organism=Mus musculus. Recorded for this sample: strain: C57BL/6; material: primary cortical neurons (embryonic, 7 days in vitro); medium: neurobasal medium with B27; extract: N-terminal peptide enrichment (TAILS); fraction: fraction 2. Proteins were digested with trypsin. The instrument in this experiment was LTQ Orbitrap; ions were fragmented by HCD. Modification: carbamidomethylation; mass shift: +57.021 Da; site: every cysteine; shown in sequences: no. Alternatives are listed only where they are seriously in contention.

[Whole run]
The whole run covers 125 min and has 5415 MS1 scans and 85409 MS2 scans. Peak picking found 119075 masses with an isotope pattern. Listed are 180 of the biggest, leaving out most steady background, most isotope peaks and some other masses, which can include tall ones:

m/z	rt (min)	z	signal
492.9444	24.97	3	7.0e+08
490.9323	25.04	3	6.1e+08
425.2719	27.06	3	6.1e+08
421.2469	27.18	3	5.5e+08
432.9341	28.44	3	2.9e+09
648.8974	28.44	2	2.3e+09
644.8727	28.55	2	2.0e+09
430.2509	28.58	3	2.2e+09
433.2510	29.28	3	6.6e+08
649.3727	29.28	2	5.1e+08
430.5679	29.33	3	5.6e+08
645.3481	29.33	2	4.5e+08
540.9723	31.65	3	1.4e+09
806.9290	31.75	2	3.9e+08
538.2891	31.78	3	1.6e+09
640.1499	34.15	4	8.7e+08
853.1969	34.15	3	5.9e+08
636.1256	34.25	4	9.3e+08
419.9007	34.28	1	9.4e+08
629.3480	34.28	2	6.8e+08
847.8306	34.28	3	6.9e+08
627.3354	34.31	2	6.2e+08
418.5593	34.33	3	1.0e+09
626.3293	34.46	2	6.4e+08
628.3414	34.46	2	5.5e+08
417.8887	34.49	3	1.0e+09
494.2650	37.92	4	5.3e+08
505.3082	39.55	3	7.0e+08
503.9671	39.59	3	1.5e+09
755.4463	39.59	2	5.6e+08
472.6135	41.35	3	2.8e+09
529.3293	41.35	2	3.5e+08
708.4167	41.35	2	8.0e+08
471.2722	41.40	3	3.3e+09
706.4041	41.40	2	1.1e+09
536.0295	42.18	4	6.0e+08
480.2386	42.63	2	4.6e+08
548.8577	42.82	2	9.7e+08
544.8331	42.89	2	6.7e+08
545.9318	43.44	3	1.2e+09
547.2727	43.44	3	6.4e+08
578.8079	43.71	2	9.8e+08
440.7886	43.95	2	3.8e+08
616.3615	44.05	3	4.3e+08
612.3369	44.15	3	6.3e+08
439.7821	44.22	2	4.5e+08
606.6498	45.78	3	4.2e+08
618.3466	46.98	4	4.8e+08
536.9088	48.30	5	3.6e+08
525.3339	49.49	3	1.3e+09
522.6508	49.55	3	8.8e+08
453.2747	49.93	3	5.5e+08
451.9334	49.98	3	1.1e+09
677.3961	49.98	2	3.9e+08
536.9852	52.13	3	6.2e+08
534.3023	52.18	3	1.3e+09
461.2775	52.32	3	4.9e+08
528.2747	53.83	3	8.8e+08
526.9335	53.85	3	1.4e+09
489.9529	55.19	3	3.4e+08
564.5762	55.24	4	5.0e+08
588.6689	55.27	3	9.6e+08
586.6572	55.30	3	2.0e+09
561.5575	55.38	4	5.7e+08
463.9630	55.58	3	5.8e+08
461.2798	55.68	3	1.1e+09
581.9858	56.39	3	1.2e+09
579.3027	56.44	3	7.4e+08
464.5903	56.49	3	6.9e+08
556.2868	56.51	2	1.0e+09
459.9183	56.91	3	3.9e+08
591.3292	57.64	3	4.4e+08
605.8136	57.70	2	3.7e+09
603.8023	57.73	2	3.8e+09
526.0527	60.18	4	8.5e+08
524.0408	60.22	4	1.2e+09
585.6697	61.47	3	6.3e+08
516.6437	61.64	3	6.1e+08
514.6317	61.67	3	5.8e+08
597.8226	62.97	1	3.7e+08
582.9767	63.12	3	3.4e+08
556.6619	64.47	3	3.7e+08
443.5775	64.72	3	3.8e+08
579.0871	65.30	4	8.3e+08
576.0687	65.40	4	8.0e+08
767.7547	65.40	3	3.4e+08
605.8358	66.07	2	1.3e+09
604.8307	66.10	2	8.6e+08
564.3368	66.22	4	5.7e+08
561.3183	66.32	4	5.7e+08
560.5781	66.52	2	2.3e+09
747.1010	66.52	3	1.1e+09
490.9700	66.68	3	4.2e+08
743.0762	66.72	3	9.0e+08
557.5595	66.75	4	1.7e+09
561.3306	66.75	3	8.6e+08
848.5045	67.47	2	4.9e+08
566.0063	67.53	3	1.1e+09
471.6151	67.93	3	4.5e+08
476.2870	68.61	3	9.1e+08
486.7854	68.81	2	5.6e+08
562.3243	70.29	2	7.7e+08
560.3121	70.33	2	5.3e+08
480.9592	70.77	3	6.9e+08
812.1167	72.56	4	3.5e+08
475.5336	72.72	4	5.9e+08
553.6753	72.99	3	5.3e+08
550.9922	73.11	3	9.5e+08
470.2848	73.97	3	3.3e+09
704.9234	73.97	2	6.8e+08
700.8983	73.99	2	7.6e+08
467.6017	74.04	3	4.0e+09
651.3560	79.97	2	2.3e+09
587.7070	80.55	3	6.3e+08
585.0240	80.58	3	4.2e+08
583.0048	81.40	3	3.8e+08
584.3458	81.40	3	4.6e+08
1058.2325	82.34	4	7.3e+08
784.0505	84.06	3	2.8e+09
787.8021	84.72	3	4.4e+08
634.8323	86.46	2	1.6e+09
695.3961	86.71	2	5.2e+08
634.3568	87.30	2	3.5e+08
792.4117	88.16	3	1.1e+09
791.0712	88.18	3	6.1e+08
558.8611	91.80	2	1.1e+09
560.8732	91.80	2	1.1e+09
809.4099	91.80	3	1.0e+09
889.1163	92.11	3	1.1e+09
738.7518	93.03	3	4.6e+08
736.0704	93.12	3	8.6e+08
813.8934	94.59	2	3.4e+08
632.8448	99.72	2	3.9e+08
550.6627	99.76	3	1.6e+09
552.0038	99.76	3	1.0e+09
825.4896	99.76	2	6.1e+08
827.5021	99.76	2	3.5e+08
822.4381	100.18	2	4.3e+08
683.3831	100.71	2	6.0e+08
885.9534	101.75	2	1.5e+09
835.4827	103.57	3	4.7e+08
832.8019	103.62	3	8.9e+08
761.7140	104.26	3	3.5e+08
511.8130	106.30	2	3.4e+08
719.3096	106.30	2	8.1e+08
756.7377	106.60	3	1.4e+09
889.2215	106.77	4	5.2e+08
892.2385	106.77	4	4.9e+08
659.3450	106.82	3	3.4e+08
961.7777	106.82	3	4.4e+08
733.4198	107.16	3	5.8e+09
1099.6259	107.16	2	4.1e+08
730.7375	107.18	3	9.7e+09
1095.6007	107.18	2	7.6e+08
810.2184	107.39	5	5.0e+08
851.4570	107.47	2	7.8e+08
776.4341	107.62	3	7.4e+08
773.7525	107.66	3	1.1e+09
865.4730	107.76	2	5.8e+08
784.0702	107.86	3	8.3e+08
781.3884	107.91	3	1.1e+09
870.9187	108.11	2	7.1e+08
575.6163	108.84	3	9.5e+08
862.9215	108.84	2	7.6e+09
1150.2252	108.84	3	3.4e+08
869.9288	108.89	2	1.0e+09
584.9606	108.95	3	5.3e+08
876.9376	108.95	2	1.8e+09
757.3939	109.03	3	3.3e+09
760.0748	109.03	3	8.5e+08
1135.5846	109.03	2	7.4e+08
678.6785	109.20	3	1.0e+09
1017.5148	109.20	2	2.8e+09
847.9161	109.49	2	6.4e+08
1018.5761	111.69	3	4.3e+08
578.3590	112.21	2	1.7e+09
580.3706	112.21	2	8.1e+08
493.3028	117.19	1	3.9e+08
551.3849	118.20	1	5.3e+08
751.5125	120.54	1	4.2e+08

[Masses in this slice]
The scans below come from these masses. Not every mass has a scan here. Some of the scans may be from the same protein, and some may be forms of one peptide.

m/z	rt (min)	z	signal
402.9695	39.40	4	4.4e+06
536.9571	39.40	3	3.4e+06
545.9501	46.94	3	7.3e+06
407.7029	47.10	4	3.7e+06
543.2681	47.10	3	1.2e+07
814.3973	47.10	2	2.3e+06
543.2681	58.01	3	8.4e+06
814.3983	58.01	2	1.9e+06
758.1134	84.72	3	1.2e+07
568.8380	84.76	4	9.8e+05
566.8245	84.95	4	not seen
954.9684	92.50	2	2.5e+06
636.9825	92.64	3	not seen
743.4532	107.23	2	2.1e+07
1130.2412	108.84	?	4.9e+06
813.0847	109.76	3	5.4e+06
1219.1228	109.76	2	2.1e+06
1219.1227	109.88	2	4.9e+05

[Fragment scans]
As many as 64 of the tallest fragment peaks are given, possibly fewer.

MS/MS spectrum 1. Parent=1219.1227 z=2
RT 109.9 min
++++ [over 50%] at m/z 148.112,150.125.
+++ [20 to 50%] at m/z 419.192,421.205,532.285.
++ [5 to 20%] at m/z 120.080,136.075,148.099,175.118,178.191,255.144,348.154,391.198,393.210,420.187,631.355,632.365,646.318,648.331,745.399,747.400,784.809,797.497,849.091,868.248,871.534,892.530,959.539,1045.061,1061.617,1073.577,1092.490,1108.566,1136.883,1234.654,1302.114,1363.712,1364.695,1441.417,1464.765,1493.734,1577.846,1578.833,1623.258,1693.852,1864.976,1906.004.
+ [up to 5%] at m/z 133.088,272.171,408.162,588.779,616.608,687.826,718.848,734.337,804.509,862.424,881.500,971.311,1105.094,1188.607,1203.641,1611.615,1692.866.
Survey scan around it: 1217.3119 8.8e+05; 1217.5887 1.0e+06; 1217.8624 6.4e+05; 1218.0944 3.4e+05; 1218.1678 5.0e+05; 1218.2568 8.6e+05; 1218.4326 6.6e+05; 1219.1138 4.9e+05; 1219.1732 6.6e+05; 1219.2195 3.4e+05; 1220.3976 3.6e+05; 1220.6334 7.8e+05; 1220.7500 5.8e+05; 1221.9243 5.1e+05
Annotation: 175.118 is y(1), 272.171 is y(2), 631.355 is y(5), 959.539 is y(8), 1234.654 is y(10), 1363.712 is y(11), 1464.765 is y(12), 1577.846 is y(13), 1692.866 is y(14), 1906.004 is y(16), 348.154 is b(3), 419.192 is b(4), 532.285 is b(5), 646.318 is b(6), 745.399 is b(7), 255.144 is y(2)-NH3, 148.112 is a(1), 391.198 is a(4), 120.080 is immonium F, 136.075 is immonium Y
What it could be:
1. (+28.03)-FDGALNVDLTEFQTNLVPYPR (high)

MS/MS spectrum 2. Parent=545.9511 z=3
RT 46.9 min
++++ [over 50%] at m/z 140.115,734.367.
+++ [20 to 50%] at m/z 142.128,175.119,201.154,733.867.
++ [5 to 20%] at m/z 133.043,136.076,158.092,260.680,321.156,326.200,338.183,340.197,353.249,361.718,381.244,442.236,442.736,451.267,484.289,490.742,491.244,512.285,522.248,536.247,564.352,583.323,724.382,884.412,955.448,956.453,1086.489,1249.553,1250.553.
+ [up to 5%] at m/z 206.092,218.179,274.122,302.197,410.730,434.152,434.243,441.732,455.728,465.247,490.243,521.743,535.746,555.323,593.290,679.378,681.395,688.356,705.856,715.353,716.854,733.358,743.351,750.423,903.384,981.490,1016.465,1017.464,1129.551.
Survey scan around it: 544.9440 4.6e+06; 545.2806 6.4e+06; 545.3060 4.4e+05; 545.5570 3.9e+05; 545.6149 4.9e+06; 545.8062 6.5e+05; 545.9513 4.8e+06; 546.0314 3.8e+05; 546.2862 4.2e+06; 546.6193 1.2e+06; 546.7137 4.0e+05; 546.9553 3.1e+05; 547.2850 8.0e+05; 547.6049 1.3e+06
Annotation: 175.119 is y(1), 338.183 is y(2), 451.267 is y(3), 564.352 is y(4), 724.382 is y(5), 884.412 is y(6), 955.448 is y(7), 1086.489 is y(8), 1249.553 is y(9), 733.867 is y(11)^2+, 681.395 is b(5), 593.290 is b(9)^2+, 158.092 is y(1)-NH3, 321.156 is y(2)-NH3, 434.243 is y(3)-NH3, 142.128 is a(1), 381.244 is int GK(+32.06)Y, 434.152 is int CCL, 512.285 is int GK(+32.06)YM, 133.043 is immonium C(cam), 136.076 is immonium Y, 956.453 is y(7) M+1, 1250.553 is y(9) M+1
What it could be:
1. (+32.06)-HGK(+32.06)YMACCLLYR (high)

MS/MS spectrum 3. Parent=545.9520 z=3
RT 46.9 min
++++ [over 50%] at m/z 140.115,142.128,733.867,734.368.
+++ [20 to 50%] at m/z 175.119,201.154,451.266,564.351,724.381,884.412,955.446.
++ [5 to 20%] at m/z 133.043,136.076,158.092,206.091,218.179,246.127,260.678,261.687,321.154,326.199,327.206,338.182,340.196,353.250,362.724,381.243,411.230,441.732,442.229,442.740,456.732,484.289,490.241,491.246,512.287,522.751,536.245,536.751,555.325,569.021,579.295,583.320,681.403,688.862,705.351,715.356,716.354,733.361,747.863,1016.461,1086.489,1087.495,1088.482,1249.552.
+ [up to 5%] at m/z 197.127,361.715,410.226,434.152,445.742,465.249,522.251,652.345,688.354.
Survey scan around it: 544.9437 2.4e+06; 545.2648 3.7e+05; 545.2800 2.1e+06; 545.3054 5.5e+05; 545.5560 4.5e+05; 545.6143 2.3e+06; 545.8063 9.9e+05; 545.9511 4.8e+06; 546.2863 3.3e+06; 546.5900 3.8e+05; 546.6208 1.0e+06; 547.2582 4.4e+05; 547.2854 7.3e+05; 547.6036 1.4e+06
The same precursor as scan 2 and at about the same time. Recurring here: that scan's y(3), y(4), y(5), y(6), y(7), y(8), y(9) and y(11)^2+.
Annotation: 175.119 is y(1), 338.182 is y(2), 451.266 is y(3), 564.351 is y(4), 724.381 is y(5), 884.412 is y(6), 955.446 is y(7), 1086.489 is y(8), 1249.552 is y(9), 705.351 is y(10)^2+, 733.867 is y(11)^2+, 681.403 is b(5), 536.751 is b(8)^2+, 158.092 is y(1)-NH3, 321.154 is y(2)-NH3, 142.128 is a(1), 218.179 is int GK(+32.06), 381.243 is int GK(+32.06)Y, 434.152 is int CCL, 512.287 is int GK(+32.06)YM, 133.043 is immonium C(cam), 136.076 is immonium Y, 734.368 is y(11)^2+ M+1, 1087.495 is y(8) M+1
What it could be:
1. (+32.06)-HGK(+32.06)YMACCLLYR (high)

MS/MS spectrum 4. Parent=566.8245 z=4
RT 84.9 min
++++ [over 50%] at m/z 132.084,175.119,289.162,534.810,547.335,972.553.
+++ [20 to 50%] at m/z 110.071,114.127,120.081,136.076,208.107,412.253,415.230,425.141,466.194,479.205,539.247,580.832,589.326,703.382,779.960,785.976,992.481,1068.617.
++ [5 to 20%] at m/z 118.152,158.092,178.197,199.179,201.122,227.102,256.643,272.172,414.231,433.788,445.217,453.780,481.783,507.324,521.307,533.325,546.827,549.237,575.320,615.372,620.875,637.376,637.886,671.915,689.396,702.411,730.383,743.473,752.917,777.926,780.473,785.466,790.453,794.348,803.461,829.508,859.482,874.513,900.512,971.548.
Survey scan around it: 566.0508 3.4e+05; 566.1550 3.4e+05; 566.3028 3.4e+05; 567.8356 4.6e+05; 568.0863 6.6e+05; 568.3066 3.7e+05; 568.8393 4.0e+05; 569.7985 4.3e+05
Annotation: 175.119 is y(1), 1068.617 is y(10), 534.810 is y(10)^2+, 521.307 is y(15)^3+, 412.253 is b(4), 575.320 is b(5), 703.382 is b(6), 158.092 is y(1)-NH3, 972.553 is b(19)-H2O^2+, 136.076 is immonium Y
What it could be:
1. (+28.03)-VGINYQPPTVVPGGDLAK(+28.03)VQR (low)

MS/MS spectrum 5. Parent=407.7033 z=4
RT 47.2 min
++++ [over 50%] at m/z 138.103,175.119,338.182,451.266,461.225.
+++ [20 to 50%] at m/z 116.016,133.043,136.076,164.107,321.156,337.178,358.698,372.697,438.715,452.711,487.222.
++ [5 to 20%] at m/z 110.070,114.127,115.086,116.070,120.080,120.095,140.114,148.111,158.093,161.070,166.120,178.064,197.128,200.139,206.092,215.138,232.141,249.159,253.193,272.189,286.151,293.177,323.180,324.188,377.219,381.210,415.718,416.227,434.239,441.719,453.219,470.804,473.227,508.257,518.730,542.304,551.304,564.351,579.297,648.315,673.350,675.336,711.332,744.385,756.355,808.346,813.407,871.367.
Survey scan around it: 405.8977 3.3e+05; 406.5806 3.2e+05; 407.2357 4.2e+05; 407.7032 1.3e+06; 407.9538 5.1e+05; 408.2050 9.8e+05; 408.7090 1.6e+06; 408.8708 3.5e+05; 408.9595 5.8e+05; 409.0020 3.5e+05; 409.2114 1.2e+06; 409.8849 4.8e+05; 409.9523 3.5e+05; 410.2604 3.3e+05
Compared with scan 2, this peptide measures about 8.05 Da lighter. Recurring here: scan 2's y(1), y(2), y(3) and y(4). Shifted by that mass: that scan's b(5) to 673.350.
Annotation: 175.119 is y(1), 338.182 is y(2), 451.266 is y(3), 564.351 is y(4), 542.304 is b(4), 673.350 is b(5), 337.178 is b(5)^2+, 744.385 is b(6), 372.697 is b(6)^2+, 452.711 is b(7)^2+, 158.093 is y(1)-NH3, 321.156 is y(2)-NH3, 434.239 is y(3)-NH3, 138.103 is a(1), 377.219 is int GK(+28.03)Y, 508.257 is int GK(+28.03)YM, 110.070 is immonium H, 133.043 is immonium C(cam), 136.076 is immonium Y
What it could be:
1. (+28.03)-HGK(+28.03)YMACCLLYR (high)

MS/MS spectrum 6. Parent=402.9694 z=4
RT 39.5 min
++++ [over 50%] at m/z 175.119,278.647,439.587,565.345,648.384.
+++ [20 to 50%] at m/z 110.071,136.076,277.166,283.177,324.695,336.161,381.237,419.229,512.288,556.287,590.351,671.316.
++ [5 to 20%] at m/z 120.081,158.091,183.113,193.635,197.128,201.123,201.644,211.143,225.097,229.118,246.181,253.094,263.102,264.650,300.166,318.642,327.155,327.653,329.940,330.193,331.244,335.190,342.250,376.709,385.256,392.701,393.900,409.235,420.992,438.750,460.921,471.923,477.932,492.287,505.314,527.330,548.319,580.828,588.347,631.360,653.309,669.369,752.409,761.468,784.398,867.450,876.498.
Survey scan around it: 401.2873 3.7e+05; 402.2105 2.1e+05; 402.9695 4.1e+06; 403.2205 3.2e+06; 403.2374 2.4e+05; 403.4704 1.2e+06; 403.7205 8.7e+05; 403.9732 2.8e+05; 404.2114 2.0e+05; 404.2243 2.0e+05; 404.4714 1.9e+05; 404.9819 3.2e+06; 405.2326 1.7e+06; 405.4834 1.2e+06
Annotation: 175.119 is y(1), 331.244 is y(2), 201.644 is y(3)^2+, 565.345 is y(4), 283.177 is y(4)^2+, 460.921 is y(10)^3+, 229.118 is b(2), 669.369 is b(5), 335.190 is b(5)^2+, 784.398 is b(6), 392.701 is b(6)^2+, 158.091 is y(1)-NH3, 385.256 is y(3)-NH3, 548.319 is y(4)-NH3, 648.384 is y(5)-CH4SO, 761.468 is y(6)-CH4SO, 876.498 is y(7)-CH4SO, 201.123 is a(2), 419.229 is int K(+28.03)FD, 556.287 is int DHK(+28.03)F, 110.071 is immonium H, 120.081 is immonium F, 136.076 is immonium Y
What it could be:
1. LDHK(+28.03)FDLM(+15.99)YAK(+28.03)R (high)

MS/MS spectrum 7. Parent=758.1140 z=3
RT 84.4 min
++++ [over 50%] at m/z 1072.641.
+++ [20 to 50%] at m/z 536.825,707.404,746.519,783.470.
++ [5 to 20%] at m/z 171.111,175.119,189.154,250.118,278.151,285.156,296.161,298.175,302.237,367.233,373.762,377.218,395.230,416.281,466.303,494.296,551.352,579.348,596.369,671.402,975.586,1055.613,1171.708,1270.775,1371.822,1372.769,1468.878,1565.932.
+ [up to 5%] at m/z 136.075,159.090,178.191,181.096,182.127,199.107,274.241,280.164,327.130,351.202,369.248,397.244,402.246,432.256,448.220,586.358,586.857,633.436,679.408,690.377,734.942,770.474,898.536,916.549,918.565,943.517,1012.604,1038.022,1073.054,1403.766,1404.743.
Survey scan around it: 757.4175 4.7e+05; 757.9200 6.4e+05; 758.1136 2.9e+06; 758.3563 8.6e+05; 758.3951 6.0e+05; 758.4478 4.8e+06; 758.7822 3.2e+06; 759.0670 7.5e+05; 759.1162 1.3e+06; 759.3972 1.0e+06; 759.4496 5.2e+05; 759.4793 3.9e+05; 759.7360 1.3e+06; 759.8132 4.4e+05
Annotation: 175.119 is y(1), 402.246 is y(3), 633.436 is y(5), 746.519 is y(6), 373.762 is y(6)^2+, 918.565 is y(8), 975.586 is y(9), 1072.641 is y(10), 536.825 is y(10)^2+, 1171.708 is y(11), 586.358 is y(11)^2+, 1270.775 is y(12), 1371.822 is y(13), 1468.878 is y(14), 734.942 is y(14)^2+, 1565.932 is y(15), 783.470 is y(15)^2+, 189.154 is b(2), 302.237 is b(3), 416.281 is b(4), 579.348 is b(5), 707.404 is b(6), 1055.613 is y(10)-NH3, 690.377 is b(6)-NH3, 274.241 is a(3), 551.352 is a(5), 679.408 is a(6), 171.111 is int GI, 181.096 is int PT-H2O, 199.107 is int PT, 278.151 is int PPT-H2O, 280.164 is int PTV-H2O, 285.156 is int GIN, 296.161 is int PPT, 298.175 is int PTV, 327.130 is int PGGD, 395.230 is int PPTV, 397.244 is int PTVV, 448.220 is int GINY, 494.296 is int PPTVV, 136.075 is immonium Y
What it could be:
1. (+32.06)-VGINYQPPTVVPGGDLAK(+32.06)VQR (high)

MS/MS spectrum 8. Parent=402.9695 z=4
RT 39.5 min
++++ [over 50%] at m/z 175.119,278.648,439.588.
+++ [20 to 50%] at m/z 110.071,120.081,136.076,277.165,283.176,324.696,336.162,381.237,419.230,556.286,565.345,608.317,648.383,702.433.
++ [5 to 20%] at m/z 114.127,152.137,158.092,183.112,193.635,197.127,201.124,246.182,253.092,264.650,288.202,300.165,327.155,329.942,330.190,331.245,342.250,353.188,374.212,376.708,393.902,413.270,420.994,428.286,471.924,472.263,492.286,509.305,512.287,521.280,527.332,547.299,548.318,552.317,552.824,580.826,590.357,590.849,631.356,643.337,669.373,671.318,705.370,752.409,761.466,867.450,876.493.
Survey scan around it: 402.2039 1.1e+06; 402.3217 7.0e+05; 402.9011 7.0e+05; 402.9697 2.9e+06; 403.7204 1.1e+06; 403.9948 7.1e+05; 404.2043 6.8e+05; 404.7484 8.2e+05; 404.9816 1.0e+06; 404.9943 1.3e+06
Annotation: 175.119 is y(1), 331.245 is y(2), 565.345 is y(4), 283.176 is y(4)^2+, 669.373 is b(5), 158.092 is y(1)-NH3, 548.318 is y(4)-NH3, 648.383 is y(5)-CH4SO, 761.466 is y(6)-CH4SO, 876.493 is y(7)-CH4SO, 201.124 is a(2), 419.230 is int K(+28.03)FD, 556.286 is int DHK(+28.03)F, 110.071 is immonium H, 120.081 is immonium F, 136.076 is immonium Y
What it could be:
1. LDHK(+28.03)FDLM(+15.99)YAK(+28.03)R (very low)

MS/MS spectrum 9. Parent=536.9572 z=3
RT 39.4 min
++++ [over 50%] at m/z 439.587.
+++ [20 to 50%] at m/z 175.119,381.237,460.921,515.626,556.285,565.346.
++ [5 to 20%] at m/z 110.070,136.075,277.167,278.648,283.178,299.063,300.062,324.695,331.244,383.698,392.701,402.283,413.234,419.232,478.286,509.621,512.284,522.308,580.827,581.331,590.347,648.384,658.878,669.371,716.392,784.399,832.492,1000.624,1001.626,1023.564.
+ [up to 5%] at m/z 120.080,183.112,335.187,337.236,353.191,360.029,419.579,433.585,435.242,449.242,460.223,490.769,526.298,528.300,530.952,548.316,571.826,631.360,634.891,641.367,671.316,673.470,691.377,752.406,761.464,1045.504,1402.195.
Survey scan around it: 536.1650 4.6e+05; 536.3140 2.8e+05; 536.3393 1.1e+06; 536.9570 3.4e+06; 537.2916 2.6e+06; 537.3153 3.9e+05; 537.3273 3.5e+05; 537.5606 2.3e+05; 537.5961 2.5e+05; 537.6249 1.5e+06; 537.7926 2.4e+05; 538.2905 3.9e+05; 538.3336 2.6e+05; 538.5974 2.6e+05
Same neutral mass as scan 6, in a different charge state and at about the same time. Shared peaks include that scan's b(5)^2+, b(6), b(6)^2+, y(1), y(2), y(4), y(4)^2+ and y(10)^3+.
Annotation: 175.119 is y(1), 331.244 is y(2), 402.283 is y(3), 565.346 is y(4), 283.178 is y(4)^2+, 413.234 is y(6)^2+, 460.921 is y(10)^3+, 522.308 is b(4), 669.371 is b(5), 335.187 is b(5)^2+, 784.399 is b(6), 392.701 is b(6)^2+, 449.242 is b(7)^2+, 548.316 is y(4)-NH3, 648.384 is y(5)-CH4SO, 761.464 is y(6)-CH4SO, 381.237 is y(6)-CH4SO^2+, 1023.564 is y(8)-CH4SO, 383.698 is b(6)-H2O^2+, 515.626 is p-CH4SO^3+, 530.952 is p-H2O^3+, 556.285 is int DHK(+28.03)F, 110.070 is immonium H, 120.080 is immonium F, 136.075 is immonium Y
What it could be:
1. LDHK(+28.03)FDLM(+15.99)YAK(+28.03)R (high)

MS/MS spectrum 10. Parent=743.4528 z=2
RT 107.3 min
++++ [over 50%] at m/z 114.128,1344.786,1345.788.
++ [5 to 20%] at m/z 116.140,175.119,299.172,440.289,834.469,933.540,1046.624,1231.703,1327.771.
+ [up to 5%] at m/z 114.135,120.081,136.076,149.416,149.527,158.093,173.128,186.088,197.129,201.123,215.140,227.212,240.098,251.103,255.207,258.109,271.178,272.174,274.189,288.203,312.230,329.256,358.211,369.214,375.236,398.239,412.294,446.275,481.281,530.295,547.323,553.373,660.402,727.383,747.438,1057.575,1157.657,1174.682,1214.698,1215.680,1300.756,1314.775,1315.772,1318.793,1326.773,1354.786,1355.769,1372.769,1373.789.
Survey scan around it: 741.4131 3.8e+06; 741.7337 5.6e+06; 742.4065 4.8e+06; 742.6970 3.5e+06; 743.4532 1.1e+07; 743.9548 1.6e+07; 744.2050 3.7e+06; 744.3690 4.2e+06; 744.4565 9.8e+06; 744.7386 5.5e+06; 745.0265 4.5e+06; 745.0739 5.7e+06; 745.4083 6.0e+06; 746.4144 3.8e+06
Annotation: 175.119 is y(1), 288.203 is y(2), 375.236 is y(3), 446.275 is y(4), 547.323 is y(5), 660.402 is y(6), 747.438 is y(7), 834.469 is y(8), 933.540 is y(9), 1046.624 is y(10), 1174.682 is y(11), 1231.703 is y(12), 1344.786 is y(13), 255.207 is b(2), 312.230 is b(3), 440.289 is b(4), 553.373 is b(5), 158.093 is y(1)-NH3, 271.178 is y(2)-NH3, 358.211 is y(3)-NH3, 530.295 is y(5)-NH3, 1157.657 is y(11)-NH3, 1326.773 is y(13)-H2O, 1327.771 is y(13)-NH3, 114.128 is a(1), 227.212 is a(2), 412.294 is a(4), 173.128 is int SI-CO, 186.088 is int GQ, 197.129 is int IT-H2O, 201.123 is int SI, 215.140 is int IT, 299.172 is int IGQ, 398.239 is int GQIV, 1345.788 is y(13) M+1
What it could be:
1. (+28.03)-LIGQIVSSITASLR (high)

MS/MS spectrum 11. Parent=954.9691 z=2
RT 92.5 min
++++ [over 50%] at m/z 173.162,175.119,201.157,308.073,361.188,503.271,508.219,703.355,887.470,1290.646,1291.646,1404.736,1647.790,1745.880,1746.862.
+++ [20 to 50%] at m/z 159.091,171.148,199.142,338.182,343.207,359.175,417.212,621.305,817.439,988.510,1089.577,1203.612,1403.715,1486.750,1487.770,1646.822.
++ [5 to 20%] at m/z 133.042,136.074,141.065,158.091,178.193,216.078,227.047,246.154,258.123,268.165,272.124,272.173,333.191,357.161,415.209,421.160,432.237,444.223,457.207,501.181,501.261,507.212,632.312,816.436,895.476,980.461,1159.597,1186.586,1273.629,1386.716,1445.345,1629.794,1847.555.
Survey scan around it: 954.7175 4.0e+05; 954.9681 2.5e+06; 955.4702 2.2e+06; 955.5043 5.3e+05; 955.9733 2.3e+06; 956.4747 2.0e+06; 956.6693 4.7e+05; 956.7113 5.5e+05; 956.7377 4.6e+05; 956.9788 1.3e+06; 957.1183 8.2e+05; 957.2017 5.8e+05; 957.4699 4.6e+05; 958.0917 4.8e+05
Annotation: 175.119 is y(1), 246.154 is y(2), 432.237 is y(3), 503.271 is y(4), 632.312 is y(5), 703.355 is y(6), 816.436 is y(7), 887.470 is y(8), 988.510 is y(9), 1089.577 is y(10), 1203.612 is y(11), 1290.646 is y(12), 1403.715 is y(13), 199.142 is b(2), 359.175 is b(3), 158.091 is y(1)-NH3, 415.209 is y(3)-NH3, 1186.586 is y(11)-NH3, 1273.629 is y(12)-NH3, 1386.716 is y(13)-NH3, 171.148 is a(2), 272.124 is int AEA, 421.160 is int CM(+15.99)L, 133.042 is immonium C(cam), 159.091 is immonium W, 1291.646 is y(12) M+1
What it could be:
1. (+28.03)-AVCM(+15.99)LSNTTAIAEAWAR (high)

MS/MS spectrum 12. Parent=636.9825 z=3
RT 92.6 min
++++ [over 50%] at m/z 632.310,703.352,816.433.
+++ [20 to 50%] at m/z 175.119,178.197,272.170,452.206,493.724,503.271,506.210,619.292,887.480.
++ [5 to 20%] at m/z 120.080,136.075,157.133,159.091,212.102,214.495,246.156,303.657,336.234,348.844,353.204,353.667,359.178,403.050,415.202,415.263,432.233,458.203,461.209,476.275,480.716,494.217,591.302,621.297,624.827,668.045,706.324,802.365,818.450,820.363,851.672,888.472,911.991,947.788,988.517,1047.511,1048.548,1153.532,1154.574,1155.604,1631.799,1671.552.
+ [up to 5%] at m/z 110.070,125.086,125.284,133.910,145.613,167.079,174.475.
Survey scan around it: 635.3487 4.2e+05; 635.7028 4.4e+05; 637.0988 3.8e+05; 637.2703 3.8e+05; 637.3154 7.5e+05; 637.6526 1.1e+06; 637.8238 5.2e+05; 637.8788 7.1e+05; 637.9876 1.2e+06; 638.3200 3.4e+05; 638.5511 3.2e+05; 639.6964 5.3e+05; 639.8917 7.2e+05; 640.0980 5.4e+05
The same neutral mass as scan 11, in a different charge state and at about the same time. Shared peaks include scan 11's y(2), y(3), y(4), y(5), y(6), y(7), y(8) and y(9).
Annotation: 175.119 is y(1), 246.156 is y(2), 432.233 is y(3), 503.271 is y(4), 632.310 is y(5), 703.352 is y(6), 816.433 is y(7), 887.480 is y(8), 988.517 is y(9), 359.178 is b(3), 506.210 is b(4), 619.292 is b(5), 706.324 is b(6), 820.363 is b(7), 415.202 is y(3)-NH3, 802.365 is b(7)-H2O, 591.302 is a(5), 458.203 is int AEAW, 159.091 is immonium W
What it could be:
1. (+28.03)-AVCM(+15.99)LSNTTAIAEAWAR (high)

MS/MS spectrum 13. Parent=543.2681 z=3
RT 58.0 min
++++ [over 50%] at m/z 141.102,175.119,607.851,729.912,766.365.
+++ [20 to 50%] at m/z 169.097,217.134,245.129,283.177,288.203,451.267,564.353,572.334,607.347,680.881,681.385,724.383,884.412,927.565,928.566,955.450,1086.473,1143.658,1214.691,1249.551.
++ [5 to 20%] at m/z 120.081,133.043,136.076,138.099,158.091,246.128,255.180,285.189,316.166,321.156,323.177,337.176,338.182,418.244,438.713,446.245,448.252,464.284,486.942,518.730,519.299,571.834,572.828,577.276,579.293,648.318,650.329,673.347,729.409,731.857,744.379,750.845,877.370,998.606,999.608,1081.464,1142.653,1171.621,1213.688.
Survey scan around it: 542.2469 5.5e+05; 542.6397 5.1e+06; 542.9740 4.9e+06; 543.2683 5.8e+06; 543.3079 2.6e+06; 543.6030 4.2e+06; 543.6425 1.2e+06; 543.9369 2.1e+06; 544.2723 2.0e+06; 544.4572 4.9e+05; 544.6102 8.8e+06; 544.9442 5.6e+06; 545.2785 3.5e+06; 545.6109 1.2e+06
The same neutral mass as scan 5, at another charge, but 11 min later. Shared peaks include that scan's b(5), b(5)^2+, b(6), y(1), y(2), y(3) and y(4).
Annotation: 175.119 is y(1), 338.182 is y(2), 451.267 is y(3), 564.353 is y(4), 724.383 is y(5), 884.412 is y(6), 955.450 is y(7), 1249.551 is y(9), 731.857 is y(11)^2+, 673.347 is b(5), 337.176 is b(5)^2+, 744.379 is b(6), 158.091 is y(1)-NH3, 321.156 is y(2)-NH3, 133.043 is immonium C(cam), 136.076 is immonium Y
What it could be:
1. (+28.03)-HGK(+28.03)YMACCLLYR (high)

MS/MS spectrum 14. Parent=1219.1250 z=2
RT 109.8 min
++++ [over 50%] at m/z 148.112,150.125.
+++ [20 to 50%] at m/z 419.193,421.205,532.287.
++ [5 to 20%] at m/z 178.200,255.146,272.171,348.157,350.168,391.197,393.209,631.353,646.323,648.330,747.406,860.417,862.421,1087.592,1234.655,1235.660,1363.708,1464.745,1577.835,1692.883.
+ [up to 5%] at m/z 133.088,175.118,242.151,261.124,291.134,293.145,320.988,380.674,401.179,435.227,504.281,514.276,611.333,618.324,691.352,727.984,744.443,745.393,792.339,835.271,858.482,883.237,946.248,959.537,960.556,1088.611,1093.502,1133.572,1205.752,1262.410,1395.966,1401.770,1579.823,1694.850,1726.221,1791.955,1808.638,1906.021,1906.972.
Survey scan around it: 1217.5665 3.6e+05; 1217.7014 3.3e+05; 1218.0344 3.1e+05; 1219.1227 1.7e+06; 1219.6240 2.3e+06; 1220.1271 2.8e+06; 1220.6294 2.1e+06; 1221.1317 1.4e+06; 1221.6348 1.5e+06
The same precursor as scan 1 and at about the same time. The peaks in common include that scan's y(2), y(5), y(8), y(10), y(11), y(12), y(13) and y(14).
Annotation: 175.118 is y(1), 272.171 is y(2), 435.227 is y(3), 532.287 is y(4), 631.353 is y(5), 744.443 is y(6), 858.482 is y(7), 959.537 is y(8), 1087.592 is y(9), 1234.655 is y(10), 1363.708 is y(11), 1464.745 is y(12), 1577.835 is y(13), 1692.883 is y(14), 1791.955 is y(15), 291.134 is b(2), 348.157 is b(3), 419.193 is b(4), 646.323 is b(6), 745.393 is b(7), 860.417 is b(8), 255.146 is y(2)-NH3, 401.179 is b(4)-H2O, 514.276 is b(5)-H2O, 148.112 is a(1), 391.197 is a(4), 618.324 is a(6), 242.151 is int GAL, 261.124 is int PY, 1235.660 is y(10) M+1
What it could be:
1. (+28.03)-FDGALNVDLTEFQTNLVPYPR (high)

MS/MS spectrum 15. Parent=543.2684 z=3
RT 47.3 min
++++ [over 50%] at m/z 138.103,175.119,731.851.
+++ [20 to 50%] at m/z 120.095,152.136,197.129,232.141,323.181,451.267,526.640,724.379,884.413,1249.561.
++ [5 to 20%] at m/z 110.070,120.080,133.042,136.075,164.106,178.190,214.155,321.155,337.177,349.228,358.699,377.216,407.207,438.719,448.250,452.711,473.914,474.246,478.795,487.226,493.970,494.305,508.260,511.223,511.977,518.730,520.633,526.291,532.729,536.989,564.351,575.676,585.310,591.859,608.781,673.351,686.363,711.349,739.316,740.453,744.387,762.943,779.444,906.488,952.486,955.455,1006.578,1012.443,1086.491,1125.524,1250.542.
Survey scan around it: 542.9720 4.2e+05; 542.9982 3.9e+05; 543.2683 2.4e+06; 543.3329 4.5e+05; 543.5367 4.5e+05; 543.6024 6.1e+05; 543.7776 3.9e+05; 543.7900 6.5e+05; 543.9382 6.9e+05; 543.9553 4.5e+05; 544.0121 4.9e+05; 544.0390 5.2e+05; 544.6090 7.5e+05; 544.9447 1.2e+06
Same neutral mass as scan 5, in a different charge state and at about the same time. The peaks in common include scan 5's b(5), b(5)^2+, b(6), b(7)^2+, y(1), y(3) and y(4).
Annotation: 175.119 is y(1), 451.267 is y(3), 564.351 is y(4), 724.379 is y(5), 884.413 is y(6), 955.455 is y(7), 1086.491 is y(8), 1249.561 is y(9), 731.851 is y(11)^2+, 673.351 is b(5), 337.177 is b(5)^2+, 744.387 is b(6), 452.711 is b(7)^2+, 532.729 is b(8)^2+, 321.155 is y(2)-NH3, 138.103 is a(1), 214.155 is int GK(+28.03), 377.216 is int GK(+28.03)Y, 508.260 is int GK(+28.03)YM, 110.070 is immonium H, 133.042 is immonium C(cam), 136.075 is immonium Y
What it could be:
1. (+28.03)-HGK(+28.03)YMACCLLYR (high)

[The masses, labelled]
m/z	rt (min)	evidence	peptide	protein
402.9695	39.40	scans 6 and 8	LDHK(+28.03)FDLM(+15.99)YAK(+28.03)R	Tuba1a (or a close relative)
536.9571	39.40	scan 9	LDHK(+28.03)FDLM(+15.99)YAK(+28.03)R	Tuba1a (or a close relative)
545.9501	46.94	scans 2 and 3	(+32.06)-HGK(+32.06)YMACCLLYR	Tuba1a (or a close relative)
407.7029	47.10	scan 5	(+28.03)-HGK(+28.03)YMACCLLYR	Tuba1a (or a close relative)
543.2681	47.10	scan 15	(+28.03)-HGK(+28.03)YMACCLLYR	Tuba1a (or a close relative)
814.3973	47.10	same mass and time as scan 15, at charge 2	(+28.03)-HGK(+28.03)YMACCLLYR	Tuba1a (or a close relative)
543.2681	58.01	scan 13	(+28.03)-HGK(+28.03)YMACCLLYR	Tuba1a (or a close relative)
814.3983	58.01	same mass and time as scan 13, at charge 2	(+28.03)-HGK(+28.03)YMACCLLYR	Tuba1a (or a close relative)
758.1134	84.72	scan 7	(+32.06)-VGINYQPPTVVPGGDLAK(+32.06)VQR	Tuba1a (or a close relative)
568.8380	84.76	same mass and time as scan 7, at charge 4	(+32.06)-VGINYQPPTVVPGGDLAK(+32.06)VQR	Tuba1a (or a close relative)
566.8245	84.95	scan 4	(+28.03)-VGINYQPPTVVPGGDLAK(+28.03)VQR (only a guess)	Tuba1a (or a close relative), if the peptide is right
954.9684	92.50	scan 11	(+28.03)-AVCM(+15.99)LSNTTAIAEAWAR	Tuba1a (or a close relative)
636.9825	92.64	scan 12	(+28.03)-AVCM(+15.99)LSNTTAIAEAWAR	Tuba1a (or a close relative)
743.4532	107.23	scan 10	(+28.03)-LIGQIVSSITASLR	Tuba1a (or a close relative)
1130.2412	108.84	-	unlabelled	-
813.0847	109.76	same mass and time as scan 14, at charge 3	(+28.03)-FDGALNVDLTEFQTNLVPYPR	Tuba1a (or a close relative)
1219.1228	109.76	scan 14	(+28.03)-FDGALNVDLTEFQTNLVPYPR	Tuba1a (or a close relative)
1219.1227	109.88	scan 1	(+28.03)-FDGALNVDLTEFQTNLVPYPR	Tuba1a (or a close relative)

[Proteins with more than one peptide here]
- Scans 1, 2, 3, 5, 6, 7, 9, 10, 11, 12, 13, 14 and 15: 6 peptides of Tubulin alpha-1A chain (Tuba1a, P68369). These scans cover residues 230-264, 309-320 and 353-402 of its 451 residues. Each could also come from a close relative. Scans 4 and 8 may belong here too.